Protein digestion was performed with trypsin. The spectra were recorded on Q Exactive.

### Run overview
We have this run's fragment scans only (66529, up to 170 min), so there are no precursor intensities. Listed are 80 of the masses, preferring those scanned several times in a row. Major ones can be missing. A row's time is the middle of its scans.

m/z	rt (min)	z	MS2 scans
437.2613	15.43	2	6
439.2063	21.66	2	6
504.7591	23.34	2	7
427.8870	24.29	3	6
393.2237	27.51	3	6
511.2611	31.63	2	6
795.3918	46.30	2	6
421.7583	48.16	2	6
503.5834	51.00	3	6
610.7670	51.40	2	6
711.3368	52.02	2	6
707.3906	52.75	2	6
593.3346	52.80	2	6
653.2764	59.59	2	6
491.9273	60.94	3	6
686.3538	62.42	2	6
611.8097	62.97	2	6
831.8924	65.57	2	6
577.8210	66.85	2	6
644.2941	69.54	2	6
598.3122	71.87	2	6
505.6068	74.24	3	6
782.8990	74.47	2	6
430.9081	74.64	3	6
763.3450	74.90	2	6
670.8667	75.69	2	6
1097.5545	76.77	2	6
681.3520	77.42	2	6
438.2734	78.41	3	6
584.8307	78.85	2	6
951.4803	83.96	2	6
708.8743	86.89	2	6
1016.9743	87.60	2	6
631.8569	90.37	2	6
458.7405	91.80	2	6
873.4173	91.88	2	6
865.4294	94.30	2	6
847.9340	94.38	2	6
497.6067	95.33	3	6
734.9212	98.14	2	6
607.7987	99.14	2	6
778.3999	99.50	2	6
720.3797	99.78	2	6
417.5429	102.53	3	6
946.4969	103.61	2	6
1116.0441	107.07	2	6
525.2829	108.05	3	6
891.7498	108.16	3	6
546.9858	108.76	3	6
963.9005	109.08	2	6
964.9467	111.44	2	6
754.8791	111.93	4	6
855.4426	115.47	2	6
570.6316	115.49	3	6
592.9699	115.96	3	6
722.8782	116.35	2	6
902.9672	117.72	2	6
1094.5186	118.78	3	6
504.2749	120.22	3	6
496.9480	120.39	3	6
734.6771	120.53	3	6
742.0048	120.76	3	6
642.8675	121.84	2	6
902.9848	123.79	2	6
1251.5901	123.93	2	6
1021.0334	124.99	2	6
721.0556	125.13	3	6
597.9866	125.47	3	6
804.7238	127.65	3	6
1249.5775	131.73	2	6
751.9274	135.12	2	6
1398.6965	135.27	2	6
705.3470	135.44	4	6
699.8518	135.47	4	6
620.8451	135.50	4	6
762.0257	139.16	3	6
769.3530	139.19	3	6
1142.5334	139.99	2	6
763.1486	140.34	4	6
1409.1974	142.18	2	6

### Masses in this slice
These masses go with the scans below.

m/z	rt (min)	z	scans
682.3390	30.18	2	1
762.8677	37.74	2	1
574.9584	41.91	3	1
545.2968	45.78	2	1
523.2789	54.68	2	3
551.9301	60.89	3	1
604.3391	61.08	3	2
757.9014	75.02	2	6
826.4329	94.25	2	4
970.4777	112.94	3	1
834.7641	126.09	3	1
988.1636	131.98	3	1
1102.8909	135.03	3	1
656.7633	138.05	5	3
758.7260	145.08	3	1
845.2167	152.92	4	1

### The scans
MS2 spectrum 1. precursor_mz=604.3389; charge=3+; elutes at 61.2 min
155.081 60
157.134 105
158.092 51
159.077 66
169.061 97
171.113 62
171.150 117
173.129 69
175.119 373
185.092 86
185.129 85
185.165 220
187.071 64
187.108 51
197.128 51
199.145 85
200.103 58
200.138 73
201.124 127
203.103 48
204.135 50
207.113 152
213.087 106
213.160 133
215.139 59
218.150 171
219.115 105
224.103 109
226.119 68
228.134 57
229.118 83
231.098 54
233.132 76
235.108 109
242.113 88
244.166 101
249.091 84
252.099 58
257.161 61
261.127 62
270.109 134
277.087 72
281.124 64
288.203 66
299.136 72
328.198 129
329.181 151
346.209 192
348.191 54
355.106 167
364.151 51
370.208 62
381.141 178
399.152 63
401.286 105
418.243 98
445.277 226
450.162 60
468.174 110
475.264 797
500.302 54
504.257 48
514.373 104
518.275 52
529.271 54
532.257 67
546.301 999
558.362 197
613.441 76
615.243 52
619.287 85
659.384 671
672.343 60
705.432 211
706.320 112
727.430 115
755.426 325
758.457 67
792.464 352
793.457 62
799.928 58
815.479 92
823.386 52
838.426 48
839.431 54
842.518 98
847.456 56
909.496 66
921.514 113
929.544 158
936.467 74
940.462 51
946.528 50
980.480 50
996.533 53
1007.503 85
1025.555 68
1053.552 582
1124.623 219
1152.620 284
Best candidate: VIMRPSAPGSGVIAGGSVR (prob. 99%)
Labelled peaks: PG internal (155.081); IA-CO internal (157.134); y1-NH3 (158.092); SA internal (159.077); y1 (175.119); PS internal (185.092); IA internal (185.129); a2 (185.165); SV internal (187.108); b2 (213.160); PGS-H2O internal (224.103); APG internal (226.119); PGS internal (242.113); y2-NH3 (257.161); PGSG internal (299.136); y4 (418.243); y5 (475.264); b4 (500.302); b11-H2O++ (518.275); y6-NH3 (529.271); y6 (546.301); y7 (659.384); a7 (727.430); b7 (755.426); y8 (758.457); y17++ (799.928); y9 (815.479); y18-H2O++ (847.456); b9 (909.496); b10 (996.533); a11 (1025.555); b11 (1053.552); a12 (1124.623); b12 (1152.620)

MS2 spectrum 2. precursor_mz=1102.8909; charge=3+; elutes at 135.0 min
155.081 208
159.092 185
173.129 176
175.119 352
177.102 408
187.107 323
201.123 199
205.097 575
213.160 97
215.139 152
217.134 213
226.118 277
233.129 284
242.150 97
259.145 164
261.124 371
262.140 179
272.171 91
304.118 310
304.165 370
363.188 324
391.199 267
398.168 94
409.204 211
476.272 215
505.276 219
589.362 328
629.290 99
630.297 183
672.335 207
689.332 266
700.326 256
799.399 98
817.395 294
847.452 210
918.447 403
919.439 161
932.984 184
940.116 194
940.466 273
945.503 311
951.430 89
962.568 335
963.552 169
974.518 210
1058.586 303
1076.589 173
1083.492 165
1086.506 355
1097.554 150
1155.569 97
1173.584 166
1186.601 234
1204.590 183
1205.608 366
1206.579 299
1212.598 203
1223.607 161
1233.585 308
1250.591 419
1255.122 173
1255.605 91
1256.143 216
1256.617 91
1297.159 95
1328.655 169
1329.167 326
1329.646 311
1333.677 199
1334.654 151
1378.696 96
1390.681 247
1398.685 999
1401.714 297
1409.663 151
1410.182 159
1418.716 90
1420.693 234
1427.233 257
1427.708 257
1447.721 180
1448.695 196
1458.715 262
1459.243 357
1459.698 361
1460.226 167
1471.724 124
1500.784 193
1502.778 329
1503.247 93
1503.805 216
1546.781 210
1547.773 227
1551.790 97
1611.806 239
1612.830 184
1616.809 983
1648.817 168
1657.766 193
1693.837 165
Best candidate: GFVSPYFVTDTDRM(ox)EVLQENPYILITDK (prob. 99%)
Labelled peaks: a2 (177.102); b2 (205.097); y2 (262.140); b3 (304.165); y3 (363.188); b4 (391.199); y4 (476.272); y5 (589.362); y8 (962.568); y9-H2O (1058.586); y9 (1076.589); y18++ (1097.554); y20++ (1205.608); y21++ (1255.122); y22++ (1328.655); y22++ isotope (1329.167); y11 (1333.677); y23++ (1410.182); y24++ (1458.715); y26++ (1551.790); y27-NH3++ (1616.809)

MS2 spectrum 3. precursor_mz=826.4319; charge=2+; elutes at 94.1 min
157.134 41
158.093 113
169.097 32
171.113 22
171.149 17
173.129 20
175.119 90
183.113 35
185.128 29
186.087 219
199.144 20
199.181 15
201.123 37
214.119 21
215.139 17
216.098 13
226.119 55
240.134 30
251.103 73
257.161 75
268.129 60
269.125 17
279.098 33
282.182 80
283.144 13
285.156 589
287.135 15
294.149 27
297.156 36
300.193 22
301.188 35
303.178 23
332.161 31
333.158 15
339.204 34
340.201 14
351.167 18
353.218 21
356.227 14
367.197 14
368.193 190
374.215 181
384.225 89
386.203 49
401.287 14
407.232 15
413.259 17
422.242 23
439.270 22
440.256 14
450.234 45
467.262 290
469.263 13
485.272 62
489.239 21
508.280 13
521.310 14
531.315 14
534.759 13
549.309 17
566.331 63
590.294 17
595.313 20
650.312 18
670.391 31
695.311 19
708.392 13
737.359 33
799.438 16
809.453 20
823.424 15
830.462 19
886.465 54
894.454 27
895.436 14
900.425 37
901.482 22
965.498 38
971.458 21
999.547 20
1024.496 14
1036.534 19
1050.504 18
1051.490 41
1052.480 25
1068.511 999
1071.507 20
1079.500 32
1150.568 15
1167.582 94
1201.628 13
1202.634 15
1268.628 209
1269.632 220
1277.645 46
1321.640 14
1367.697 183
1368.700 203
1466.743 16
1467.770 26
Best candidate: NAVVTVPAYFTDAQR (prob. 75%)
Labelled peaks: a2 (158.093); PA internal (169.097); AV internal (171.113); VV-CO internal (171.149); VT-CO internal (173.129); y1 (175.119); VT-H2O internal (183.113); b2 (186.087); VV internal (199.144); VT internal (201.123); a3 (257.161); b3-NH3 (268.129); VVT-H2O internal (282.182); b3 (285.156); VVT internal (300.193); y2 (303.178); PAY internal (332.161); a4 (356.227); b4-NH3 (367.197); y3 (374.215); b4 (384.225); b5-H2O (467.262); b5 (485.272); y4 (489.239); y9++ (534.759); b6-H2O (566.331); y5 (590.294); y6 (737.359); y7 (900.425); y8 (971.458); y9-H2O (1050.504); y9-NH3 (1051.490); y9 (1068.511); y10 (1167.582); y11 (1268.628); y11 isotope (1269.632); y12 (1367.697); y12 isotope (1368.700)

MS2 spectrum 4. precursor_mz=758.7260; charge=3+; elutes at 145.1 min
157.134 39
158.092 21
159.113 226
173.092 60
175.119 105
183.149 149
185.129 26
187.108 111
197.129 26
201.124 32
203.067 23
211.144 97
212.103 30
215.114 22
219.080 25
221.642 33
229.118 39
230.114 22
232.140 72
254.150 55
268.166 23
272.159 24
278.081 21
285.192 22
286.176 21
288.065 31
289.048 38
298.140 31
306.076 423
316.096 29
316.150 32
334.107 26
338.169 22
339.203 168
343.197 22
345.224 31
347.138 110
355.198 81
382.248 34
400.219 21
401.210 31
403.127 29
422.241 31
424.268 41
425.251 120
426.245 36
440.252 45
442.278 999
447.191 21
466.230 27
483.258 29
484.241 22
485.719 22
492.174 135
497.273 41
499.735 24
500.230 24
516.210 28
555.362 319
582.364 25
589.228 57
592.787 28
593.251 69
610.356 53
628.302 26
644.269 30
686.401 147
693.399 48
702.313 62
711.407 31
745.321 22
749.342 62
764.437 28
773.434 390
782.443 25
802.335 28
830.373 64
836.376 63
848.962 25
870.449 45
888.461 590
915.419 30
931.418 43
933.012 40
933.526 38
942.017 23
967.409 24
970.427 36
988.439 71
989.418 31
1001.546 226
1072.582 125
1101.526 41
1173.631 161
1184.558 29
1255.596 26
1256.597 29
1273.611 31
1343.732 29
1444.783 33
Best candidate: SVC(cam)EP(ox)IQTGITAIDSMIPIGR (prob. 40%)
Labelled peaks: AI-CO internal (157.134); y1-NH3 (158.092); a2 (159.113); TA internal (173.092); y1 (175.119); IP-CO internal (183.149); AI internal (185.129); b2 (187.108); ID-CO internal (201.124); DS internal (203.067); IP internal (211.144); QT-H2O internal (212.103); y2-NH3 (215.114); SM internal (219.080); y4++ (221.642); ID internal (229.118); QT internal (230.114); y2 (232.140); TGI-H2O internal (254.150); PIG internal (268.166); TGI internal (272.159); ITA internal (286.176); IDS-H2O internal (298.140); DSM-H2O internal (316.096); IDS internal (316.150); DSM internal (334.107); IQT internal (343.197); y3 (345.224); b3 (347.138); P(ox)IQ internal (355.198); IQTG internal (400.219); C(cam)EP(ox) internal (403.127); y4-H2O (424.268); y4-NH3 (425.251); y4 (442.278); IDSM internal (447.191); EP(ox)IQ internal (484.241); C(cam)EP(ox)I internal (516.210); y5 (555.362); b5 (589.228); y6 (686.401); b6 (702.313); y7 (773.434); b7 (830.373); y8-H2O (870.449); y8 (888.461); b8 (931.418); b9-H2O (970.427); b9 (988.439); y9 (1001.546); y10 (1072.582); b10 (1101.526); y11 (1173.631); b11-H2O (1184.558); b12-H2O (1255.596); b12-H2O isotope (1256.597); b12 (1273.611); y13 (1343.732); y14 (1444.783)

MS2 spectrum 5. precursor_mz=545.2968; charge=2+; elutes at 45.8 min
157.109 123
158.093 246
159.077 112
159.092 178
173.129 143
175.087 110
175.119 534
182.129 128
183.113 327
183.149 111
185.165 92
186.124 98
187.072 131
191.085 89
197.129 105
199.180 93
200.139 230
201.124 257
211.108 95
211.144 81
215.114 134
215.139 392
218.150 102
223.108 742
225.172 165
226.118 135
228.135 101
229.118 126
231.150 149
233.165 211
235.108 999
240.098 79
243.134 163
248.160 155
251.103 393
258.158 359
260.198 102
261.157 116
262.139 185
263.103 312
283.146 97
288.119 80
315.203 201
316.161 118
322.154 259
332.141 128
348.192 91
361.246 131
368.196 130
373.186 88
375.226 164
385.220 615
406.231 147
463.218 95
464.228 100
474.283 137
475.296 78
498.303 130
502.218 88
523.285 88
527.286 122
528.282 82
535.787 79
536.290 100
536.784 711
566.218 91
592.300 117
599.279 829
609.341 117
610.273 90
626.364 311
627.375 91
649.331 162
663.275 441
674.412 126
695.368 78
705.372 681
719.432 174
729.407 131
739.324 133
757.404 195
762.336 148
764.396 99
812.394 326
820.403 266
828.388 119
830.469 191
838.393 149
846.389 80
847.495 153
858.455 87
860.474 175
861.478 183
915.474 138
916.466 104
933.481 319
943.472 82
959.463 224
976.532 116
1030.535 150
Best candidate: RLDLQMTGR (prob. 99%)
Labelled peaks: y1-H2O (157.109); y1-NH3 (158.093); y1 (175.119); y2-NH3 (215.114); y3-NH3 (316.161); b3-NH3 (368.196); b3 (385.220); y4 (464.228); b4 (498.303); prec-H2O++ (536.290); prec-NH3++ (536.784); b5-NH3 (609.341); b5 (626.364); y6 (705.372); a6 (729.407); b6 (757.404); y7 (820.403); b7 (858.455); b8 (915.474); y8-NH3 (916.466); y8 (933.481)

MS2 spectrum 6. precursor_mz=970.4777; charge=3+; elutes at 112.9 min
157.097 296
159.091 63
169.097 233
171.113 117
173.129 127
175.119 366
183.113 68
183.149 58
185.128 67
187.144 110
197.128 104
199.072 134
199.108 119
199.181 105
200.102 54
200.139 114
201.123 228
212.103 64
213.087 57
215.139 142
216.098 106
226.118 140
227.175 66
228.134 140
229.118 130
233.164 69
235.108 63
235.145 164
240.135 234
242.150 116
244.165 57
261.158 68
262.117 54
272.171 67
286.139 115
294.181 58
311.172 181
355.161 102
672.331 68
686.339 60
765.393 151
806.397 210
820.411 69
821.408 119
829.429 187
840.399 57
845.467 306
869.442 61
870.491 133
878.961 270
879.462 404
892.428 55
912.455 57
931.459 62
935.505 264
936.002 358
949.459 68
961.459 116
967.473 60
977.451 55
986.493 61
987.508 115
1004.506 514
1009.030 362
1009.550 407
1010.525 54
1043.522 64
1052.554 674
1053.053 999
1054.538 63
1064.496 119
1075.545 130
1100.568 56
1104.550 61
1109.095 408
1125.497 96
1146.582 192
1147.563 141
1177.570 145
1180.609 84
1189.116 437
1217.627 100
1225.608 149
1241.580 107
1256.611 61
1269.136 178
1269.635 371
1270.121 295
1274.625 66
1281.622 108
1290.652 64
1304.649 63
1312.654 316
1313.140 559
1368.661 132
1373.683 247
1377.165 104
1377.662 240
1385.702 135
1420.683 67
Best candidate: GVESC(cam)C(cam)LSFIVQRPTSNEPGFQLQR (prob. 99%)
Labelled peaks: b2 (157.097); y1 (175.119); b3 (286.139); b4-H2O (355.161); y13++ (765.393); y14-H2O++ (820.411); y14++ (829.429); y7 (845.467); y15++ (878.961); y15++ isotope (879.462); y16++ (935.505); y16++ isotope (936.002); y17++ (1009.030); y18++ (1052.554); y18++ isotope (1053.053); y19-NH3++ (1100.568); y19++ (1109.095); y20-NH3++ (1180.609); y20++ (1189.116); y21++ (1269.136); y21++ isotope (1269.635); y22++ (1312.654); y23-NH3++ (1368.661); y12 (1373.683); y23++ (1377.165); y23++ isotope (1377.662)

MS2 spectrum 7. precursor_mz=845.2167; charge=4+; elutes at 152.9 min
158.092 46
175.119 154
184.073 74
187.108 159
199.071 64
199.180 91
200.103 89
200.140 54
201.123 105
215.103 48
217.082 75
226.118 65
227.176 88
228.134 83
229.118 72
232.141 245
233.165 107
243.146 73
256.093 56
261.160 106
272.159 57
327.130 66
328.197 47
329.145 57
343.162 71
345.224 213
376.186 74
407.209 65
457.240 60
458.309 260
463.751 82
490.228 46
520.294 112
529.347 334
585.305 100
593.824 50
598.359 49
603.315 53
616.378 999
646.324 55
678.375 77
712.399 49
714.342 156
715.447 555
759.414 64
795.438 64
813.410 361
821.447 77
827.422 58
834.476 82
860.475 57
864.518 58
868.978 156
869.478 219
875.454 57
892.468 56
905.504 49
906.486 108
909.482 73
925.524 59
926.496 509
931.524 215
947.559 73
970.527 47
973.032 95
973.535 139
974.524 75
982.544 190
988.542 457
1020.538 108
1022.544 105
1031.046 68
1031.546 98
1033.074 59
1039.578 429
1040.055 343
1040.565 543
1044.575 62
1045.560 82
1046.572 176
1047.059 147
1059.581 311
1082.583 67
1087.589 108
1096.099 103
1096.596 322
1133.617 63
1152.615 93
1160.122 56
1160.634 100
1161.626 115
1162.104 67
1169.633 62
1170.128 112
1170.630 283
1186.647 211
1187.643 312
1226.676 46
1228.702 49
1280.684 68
Best candidate: DVNKQEVLLFIDNIFRFVQAGSEVSALLGR (prob. 99%)
Labelled peaks: y1-NH3 (158.092); y1 (175.119); a2 (187.108); SE-H2O internal (199.071); LL-CO internal (199.180); QA internal (200.103); NI-CO internal (200.140); EV-CO internal (201.123); b2 (215.103); SE internal (217.082); LL internal (227.176); NI internal (228.134); EV internal (229.118); y2 (232.141); LF-CO internal (233.165); NK internal (243.146); LF internal (261.160); SAL internal (272.159); y3-NH3 (328.197); b3 (329.145); IDN internal (343.162); y3 (345.224); FID internal (376.186); b7++ (407.209); b4 (457.240); y4 (458.309); b8++ (463.751); FIDN internal (490.228); b9++ (520.294); y5 (529.347); b5 (585.305); b10++ (593.824); y6 (616.378); b6 (714.342); y7 (715.447); y15++ (795.438); b7 (813.410); b14++ (821.447); y16++ (868.978); y16++ isotope (869.478); y17++ (925.524); b8 (926.496); y9 (931.524); y10-H2O (970.527); b16++ (973.032); y18-H2O++ (973.535); y18++ (982.544); y10 (988.542); b9-NH3 (1022.544); y19-H2O++ (1031.046); y19-NH3++ (1031.546); b9 (1039.578); y19++ (1040.055); y19++ isotope (1040.565); b17++ (1046.572); y11 (1059.581); b18-NH3++ (1087.589); b18++ (1096.099); y20++ (1096.596); b19++ (1160.122); b19++ isotope (1160.634); y21-NH3++ (1161.626); y21++ (1170.128); y21++ isotope (1170.630); b10 (1186.647); y12 (1187.643); y22++ (1226.676)

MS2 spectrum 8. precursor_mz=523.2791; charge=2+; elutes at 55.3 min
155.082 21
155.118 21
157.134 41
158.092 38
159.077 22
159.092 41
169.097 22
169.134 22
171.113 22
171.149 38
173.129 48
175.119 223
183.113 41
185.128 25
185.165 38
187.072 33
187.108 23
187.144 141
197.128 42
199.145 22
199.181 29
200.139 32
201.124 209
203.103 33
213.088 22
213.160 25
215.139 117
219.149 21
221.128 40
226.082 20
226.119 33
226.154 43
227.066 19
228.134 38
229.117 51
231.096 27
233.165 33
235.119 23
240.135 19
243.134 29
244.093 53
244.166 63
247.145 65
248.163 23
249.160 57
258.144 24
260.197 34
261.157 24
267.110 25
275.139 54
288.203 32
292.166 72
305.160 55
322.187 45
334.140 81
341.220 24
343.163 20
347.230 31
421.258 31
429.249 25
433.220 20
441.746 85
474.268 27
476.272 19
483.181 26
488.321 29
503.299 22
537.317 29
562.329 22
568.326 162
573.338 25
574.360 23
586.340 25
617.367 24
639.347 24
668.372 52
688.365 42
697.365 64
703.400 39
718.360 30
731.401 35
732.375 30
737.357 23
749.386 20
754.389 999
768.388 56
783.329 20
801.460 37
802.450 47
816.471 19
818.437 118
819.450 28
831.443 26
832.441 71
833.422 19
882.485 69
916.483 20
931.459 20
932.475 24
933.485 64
Best candidate: YKGEFVFR (prob. 99%)
Labelled peaks: y1-NH3 (158.092); y1 (175.119); b2-NH3 (275.139); b2 (292.166); y2-NH3 (305.160); y2 (322.187); GEF internal (334.140); y3 (421.258); y7++ (441.746); y4 (568.326); y5 (697.365); y6-NH3 (737.357); y6 (754.389); y7 (882.485)

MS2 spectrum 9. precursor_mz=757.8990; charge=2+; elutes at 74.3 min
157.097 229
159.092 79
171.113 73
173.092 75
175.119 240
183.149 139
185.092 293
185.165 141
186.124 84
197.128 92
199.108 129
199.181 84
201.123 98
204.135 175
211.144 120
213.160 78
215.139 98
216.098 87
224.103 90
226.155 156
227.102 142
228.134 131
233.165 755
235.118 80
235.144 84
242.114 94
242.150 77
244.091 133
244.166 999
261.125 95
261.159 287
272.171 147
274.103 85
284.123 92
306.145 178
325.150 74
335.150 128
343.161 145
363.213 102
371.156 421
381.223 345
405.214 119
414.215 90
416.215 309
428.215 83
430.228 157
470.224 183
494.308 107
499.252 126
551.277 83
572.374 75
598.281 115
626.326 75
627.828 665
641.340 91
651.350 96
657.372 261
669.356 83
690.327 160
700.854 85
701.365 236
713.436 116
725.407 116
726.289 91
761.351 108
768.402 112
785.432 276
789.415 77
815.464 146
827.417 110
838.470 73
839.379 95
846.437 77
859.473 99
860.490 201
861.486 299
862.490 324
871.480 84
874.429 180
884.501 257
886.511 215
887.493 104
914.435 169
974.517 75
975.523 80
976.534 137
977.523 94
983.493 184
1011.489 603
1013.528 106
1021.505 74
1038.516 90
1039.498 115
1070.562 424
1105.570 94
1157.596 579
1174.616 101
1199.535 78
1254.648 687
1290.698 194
Best candidate: IFPSGEVQYLHPK (prob. 90%)
Labelled peaks: PSG-H2O internal (224.103); y2-H2O (226.155); a2 (233.165); PSG internal (242.114); y2 (244.166); b2 (261.159); SGE internal (274.103); y3-H2O (363.213); PSGE internal (371.156); y3 (381.223); QYL internal (405.214); YLH internal (414.215); PSGEV internal (470.224); y4 (494.308); PSGEVQ internal (598.281); y11++ (627.828); y5 (657.372); y12++ (701.365); y6-NH3 (768.402); y6 (785.432); y7 (884.501); b9 (1021.505); y9 (1070.562); y10 (1157.596); y11 (1254.648)

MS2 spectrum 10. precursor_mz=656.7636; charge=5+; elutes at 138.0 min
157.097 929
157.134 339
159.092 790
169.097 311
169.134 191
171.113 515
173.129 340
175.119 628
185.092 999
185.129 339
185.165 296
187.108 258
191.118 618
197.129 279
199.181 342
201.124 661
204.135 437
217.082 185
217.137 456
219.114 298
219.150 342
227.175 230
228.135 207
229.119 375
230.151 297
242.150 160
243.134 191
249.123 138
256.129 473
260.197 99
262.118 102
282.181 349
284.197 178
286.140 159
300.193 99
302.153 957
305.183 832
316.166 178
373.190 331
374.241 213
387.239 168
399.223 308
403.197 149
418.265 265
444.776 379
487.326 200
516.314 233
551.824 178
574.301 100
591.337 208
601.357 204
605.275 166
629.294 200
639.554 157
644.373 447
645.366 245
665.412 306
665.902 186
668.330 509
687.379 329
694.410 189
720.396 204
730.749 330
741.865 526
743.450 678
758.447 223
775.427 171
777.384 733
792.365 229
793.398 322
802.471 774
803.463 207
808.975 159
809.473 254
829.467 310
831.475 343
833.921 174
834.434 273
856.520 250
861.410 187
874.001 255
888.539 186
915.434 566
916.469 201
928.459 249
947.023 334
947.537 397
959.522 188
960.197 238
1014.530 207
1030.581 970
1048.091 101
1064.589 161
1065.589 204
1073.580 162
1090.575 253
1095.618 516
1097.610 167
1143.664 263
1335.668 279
Best candidate: SPAFTELETKPSIFETGIKVVDLLAPYRR with an M+2 precursor (prob. 90%)
Labelled peaks: a2 (157.097); y1 (175.119); b2 (185.092); a3 (228.135); b3 (256.129); b4 (403.197); y7++ (444.776); y9++ (551.824); y4-NH3 (574.301); y4 (591.337); y10++ (601.357); y11++ (665.412); y7 (888.539); y18-NH3++ (1030.581)

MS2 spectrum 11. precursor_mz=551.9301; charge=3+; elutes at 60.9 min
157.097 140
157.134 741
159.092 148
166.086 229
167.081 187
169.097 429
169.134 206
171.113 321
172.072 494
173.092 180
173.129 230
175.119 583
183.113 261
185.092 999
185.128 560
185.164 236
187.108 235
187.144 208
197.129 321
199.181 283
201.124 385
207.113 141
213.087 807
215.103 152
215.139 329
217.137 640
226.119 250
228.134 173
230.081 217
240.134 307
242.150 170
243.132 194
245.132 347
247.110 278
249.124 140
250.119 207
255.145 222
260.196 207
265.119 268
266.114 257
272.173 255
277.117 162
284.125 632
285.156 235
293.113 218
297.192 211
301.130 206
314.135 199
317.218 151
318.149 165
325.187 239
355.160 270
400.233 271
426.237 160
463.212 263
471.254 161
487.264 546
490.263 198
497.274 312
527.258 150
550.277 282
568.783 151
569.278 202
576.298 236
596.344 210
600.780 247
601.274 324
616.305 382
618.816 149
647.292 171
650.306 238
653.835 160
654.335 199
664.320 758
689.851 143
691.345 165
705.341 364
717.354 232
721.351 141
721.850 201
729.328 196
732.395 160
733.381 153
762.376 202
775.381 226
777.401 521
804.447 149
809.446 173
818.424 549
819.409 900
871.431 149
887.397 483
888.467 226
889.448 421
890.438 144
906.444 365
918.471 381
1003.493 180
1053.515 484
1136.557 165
Best candidate: DPAAVM(ox)FEINSC(cam)RK (prob. 99%)
Labelled peaks: a2 (185.092); b2 (213.087); PAA internal (240.134); AAV internal (242.150); b3-H2O (266.114); b3 (284.125); AVM(ox) internal (318.149); b4 (355.160); y8++ (527.258); y4 (550.277); y9-CH4SO++ (568.783); y9++ (600.780); b6 (601.274); y5-NH3 (647.292); y10++ (650.306); y5 (664.320); y12++ (721.351); y12++ isotope (721.850); y6 (777.401); y7 (906.444); y8 (1053.515); y9-CH4SO (1136.557)

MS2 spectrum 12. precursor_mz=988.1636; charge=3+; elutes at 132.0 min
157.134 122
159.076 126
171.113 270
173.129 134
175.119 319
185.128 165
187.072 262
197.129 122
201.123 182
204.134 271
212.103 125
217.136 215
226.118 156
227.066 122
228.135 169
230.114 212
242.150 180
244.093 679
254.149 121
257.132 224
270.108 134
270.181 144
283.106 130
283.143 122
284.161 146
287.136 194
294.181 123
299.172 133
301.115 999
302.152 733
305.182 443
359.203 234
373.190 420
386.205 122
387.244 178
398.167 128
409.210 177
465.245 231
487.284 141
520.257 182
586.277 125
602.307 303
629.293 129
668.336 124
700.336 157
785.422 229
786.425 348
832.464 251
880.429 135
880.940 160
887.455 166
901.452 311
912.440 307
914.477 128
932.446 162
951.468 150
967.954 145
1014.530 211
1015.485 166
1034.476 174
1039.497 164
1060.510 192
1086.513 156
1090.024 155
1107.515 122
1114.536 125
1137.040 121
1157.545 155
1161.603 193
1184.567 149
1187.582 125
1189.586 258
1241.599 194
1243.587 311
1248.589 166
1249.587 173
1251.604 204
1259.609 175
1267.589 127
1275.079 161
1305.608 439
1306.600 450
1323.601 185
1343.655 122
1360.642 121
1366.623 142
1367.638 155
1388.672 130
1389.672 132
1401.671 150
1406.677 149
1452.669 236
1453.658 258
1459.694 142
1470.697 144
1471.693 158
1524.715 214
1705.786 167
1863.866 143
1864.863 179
Best candidate: GETQGLVVTTLGTGDDEQFIDALHGNFK (prob. 90%)
Labelled peaks: a2 (159.076); b2 (187.072); b3-H2O (270.108); y2 (294.181); b4-H2O (398.167); y4 (465.245); b6 (586.277); y5 (602.307); b7-NH3 (668.336); y7 (786.425); y8 (901.452); y17++ (932.446); y9 (1014.530); y19++ (1039.497); y20++ (1090.024); y10 (1161.603); b24++ (1249.587); y26++ (1388.672); y12-NH3 (1401.671); y15 (1705.786); y17 (1863.866); y17 isotope (1864.863)

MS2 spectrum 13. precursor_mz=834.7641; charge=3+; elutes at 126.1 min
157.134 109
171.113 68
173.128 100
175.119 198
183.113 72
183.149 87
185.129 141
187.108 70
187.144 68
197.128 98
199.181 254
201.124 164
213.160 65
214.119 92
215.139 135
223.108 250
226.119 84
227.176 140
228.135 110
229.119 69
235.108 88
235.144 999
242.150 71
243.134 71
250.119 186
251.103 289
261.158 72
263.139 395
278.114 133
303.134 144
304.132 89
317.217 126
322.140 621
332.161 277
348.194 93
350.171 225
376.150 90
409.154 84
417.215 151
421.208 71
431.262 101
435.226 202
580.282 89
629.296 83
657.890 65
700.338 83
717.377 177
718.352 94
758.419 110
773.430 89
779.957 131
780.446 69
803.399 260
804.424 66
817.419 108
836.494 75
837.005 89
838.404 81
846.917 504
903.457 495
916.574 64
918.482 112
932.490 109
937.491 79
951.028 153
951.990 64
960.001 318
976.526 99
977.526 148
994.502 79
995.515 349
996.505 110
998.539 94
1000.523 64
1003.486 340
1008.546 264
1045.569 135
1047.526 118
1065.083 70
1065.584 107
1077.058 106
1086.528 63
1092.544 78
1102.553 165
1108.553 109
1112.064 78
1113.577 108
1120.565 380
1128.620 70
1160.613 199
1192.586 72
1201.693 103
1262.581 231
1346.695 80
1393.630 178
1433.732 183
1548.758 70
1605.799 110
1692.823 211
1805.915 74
Best candidate: YVSYALLSGDSSVLEDRCLNGLK (prob. 99%)
Labelled peaks: a2 (235.144); b2 (263.139); SYA-H2O internal (304.132); y3 (317.217); SYA internal (322.140); b3-H2O (332.161); YAL internal (348.194); b3 (350.171); VSYA internal (421.208); y4 (431.262); SYAL internal (435.226); y13++ (717.377); y15++ (803.399); y16-NH3++ (838.404); y16++ (846.917); y17++ (903.457); y8 (918.482); y18++ (960.001); y19++ (995.515); y9 (1047.526); y20++ (1077.058); y21-NH3++ (1112.064); y21++ (1120.565); y10 (1160.613); y13 (1433.732); y14 (1548.758); y15 (1605.799); y16 (1692.823); y17 (1805.915)

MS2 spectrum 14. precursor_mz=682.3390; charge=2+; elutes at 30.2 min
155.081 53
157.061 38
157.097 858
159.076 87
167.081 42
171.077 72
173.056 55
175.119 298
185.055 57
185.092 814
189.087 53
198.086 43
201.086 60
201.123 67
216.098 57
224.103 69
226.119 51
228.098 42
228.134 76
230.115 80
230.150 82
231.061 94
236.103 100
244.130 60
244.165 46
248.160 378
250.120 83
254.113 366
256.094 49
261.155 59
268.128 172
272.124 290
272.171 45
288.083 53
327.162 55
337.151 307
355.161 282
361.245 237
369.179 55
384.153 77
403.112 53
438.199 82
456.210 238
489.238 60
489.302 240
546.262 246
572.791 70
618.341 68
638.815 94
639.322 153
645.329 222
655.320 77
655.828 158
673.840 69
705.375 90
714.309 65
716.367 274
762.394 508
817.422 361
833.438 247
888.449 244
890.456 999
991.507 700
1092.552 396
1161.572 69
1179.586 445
Best candidate: SPSTTGAGSEGALTK (prob. 99%)
Labelled peaks: a2 (157.097); TG internal (159.076); b2-H2O (167.081); ST-H2O internal (171.077); b2 (185.092); ST internal (189.087); AGS-H2O internal (198.086); AGS internal (216.098); TGA internal (230.115); y2-H2O (230.150); a3 (244.130); y2 (248.160); b3-H2O (254.113); b3 (272.124); b4-H2O (355.161); y3 (361.245); b5-H2O (456.210); y5 (489.302); y6 (618.341); y14++ (638.815); y7 (705.375); y8 (762.394); y9 (833.438); y10 (890.456); y11 (991.507); y12 (1092.552); y13-H2O (1161.572); y13 (1179.586)

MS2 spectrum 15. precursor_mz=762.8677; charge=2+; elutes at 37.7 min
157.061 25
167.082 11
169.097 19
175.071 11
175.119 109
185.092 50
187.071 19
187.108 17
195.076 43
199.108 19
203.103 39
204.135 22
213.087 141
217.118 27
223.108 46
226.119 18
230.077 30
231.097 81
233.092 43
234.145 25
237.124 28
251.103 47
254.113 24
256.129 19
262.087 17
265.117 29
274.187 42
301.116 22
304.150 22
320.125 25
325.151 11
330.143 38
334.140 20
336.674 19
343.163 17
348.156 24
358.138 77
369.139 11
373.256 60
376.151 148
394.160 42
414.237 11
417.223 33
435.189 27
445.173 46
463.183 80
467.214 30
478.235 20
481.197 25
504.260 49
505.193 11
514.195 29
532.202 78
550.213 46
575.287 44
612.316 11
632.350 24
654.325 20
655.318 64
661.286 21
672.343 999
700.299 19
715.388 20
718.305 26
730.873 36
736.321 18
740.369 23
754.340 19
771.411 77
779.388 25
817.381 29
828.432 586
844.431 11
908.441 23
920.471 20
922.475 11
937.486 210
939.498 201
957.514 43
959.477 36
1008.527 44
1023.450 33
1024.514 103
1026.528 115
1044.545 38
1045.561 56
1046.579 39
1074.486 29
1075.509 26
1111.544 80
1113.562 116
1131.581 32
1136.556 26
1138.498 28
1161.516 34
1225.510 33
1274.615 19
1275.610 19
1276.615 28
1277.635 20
Best candidate: unidentified

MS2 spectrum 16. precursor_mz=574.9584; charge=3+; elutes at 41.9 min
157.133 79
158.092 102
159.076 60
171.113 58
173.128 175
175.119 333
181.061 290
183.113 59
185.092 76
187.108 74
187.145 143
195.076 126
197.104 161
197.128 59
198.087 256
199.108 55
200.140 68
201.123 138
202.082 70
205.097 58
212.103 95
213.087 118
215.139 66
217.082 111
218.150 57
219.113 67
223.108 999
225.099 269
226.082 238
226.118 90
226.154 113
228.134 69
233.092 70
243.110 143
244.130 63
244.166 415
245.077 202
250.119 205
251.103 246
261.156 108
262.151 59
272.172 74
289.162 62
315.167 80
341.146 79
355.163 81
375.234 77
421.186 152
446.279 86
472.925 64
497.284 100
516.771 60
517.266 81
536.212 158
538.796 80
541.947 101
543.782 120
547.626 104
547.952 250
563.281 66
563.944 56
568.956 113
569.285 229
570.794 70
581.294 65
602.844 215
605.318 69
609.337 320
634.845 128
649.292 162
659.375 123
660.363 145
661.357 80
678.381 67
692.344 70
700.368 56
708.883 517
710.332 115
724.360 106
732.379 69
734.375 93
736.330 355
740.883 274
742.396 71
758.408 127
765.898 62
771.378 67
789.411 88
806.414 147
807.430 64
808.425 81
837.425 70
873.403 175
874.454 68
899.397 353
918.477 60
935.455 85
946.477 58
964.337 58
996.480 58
Best candidate: QNPDKM(ox)RLDYALSR (prob. 99%)
Labelled peaks: y1-NH3 (158.092); y1 (175.119); b2-H2O (225.099); b2-NH3 (226.082); b2 (243.110); y2 (262.151); y3 (375.234); y4 (446.279); y8++ (497.284); y9-CH4SO++ (538.796); prec-H2O+++ (568.956); prec-NH3+++ (569.285); y9++ (570.794); y10-CH4SO++ (602.844); y5 (609.337); y10++ (634.845); y11-CH4SO++ (660.363); y11++ (692.344); y12-CH4SO++ (708.883); y6 (724.360); y12-NH3++ (732.379); y12++ (740.883)

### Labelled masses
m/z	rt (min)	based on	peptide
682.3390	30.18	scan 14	SPSTTGAGSEGALTK
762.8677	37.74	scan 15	unassigned
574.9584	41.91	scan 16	QNPDKM(ox)RLDYALSR
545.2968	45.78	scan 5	RLDLQMTGR
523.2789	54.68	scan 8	YKGEFVFR
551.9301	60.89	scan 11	DPAAVM(ox)FEINSC(cam)RK
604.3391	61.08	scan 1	VIMRPSAPGSGVIAGGSVR
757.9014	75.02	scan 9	IFPSGEVQYLHPK
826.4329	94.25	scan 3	NAVVTVPAYFTDAQR (uncertain)
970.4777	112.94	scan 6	GVESC(cam)C(cam)LSFIVQRPTSNEPGFQLQR
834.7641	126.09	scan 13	YVSYALLSGDSSVLEDRCLNGLK
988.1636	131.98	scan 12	GETQGLVVTTLGTGDDEQFIDALHGNFK
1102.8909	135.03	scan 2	GFVSPYFVTDTDRM(ox)EVLQENPYILITDK
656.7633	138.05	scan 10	SPAFTELETKPSIFETGIKVVDLLAPYRR with an M+2 precursor
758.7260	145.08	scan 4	SVC(cam)EP(ox)IQTGITAIDSMIPIGR (only a guess)
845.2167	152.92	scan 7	DVNKQEVLLFIDNIFRFVQAGSEVSALLGR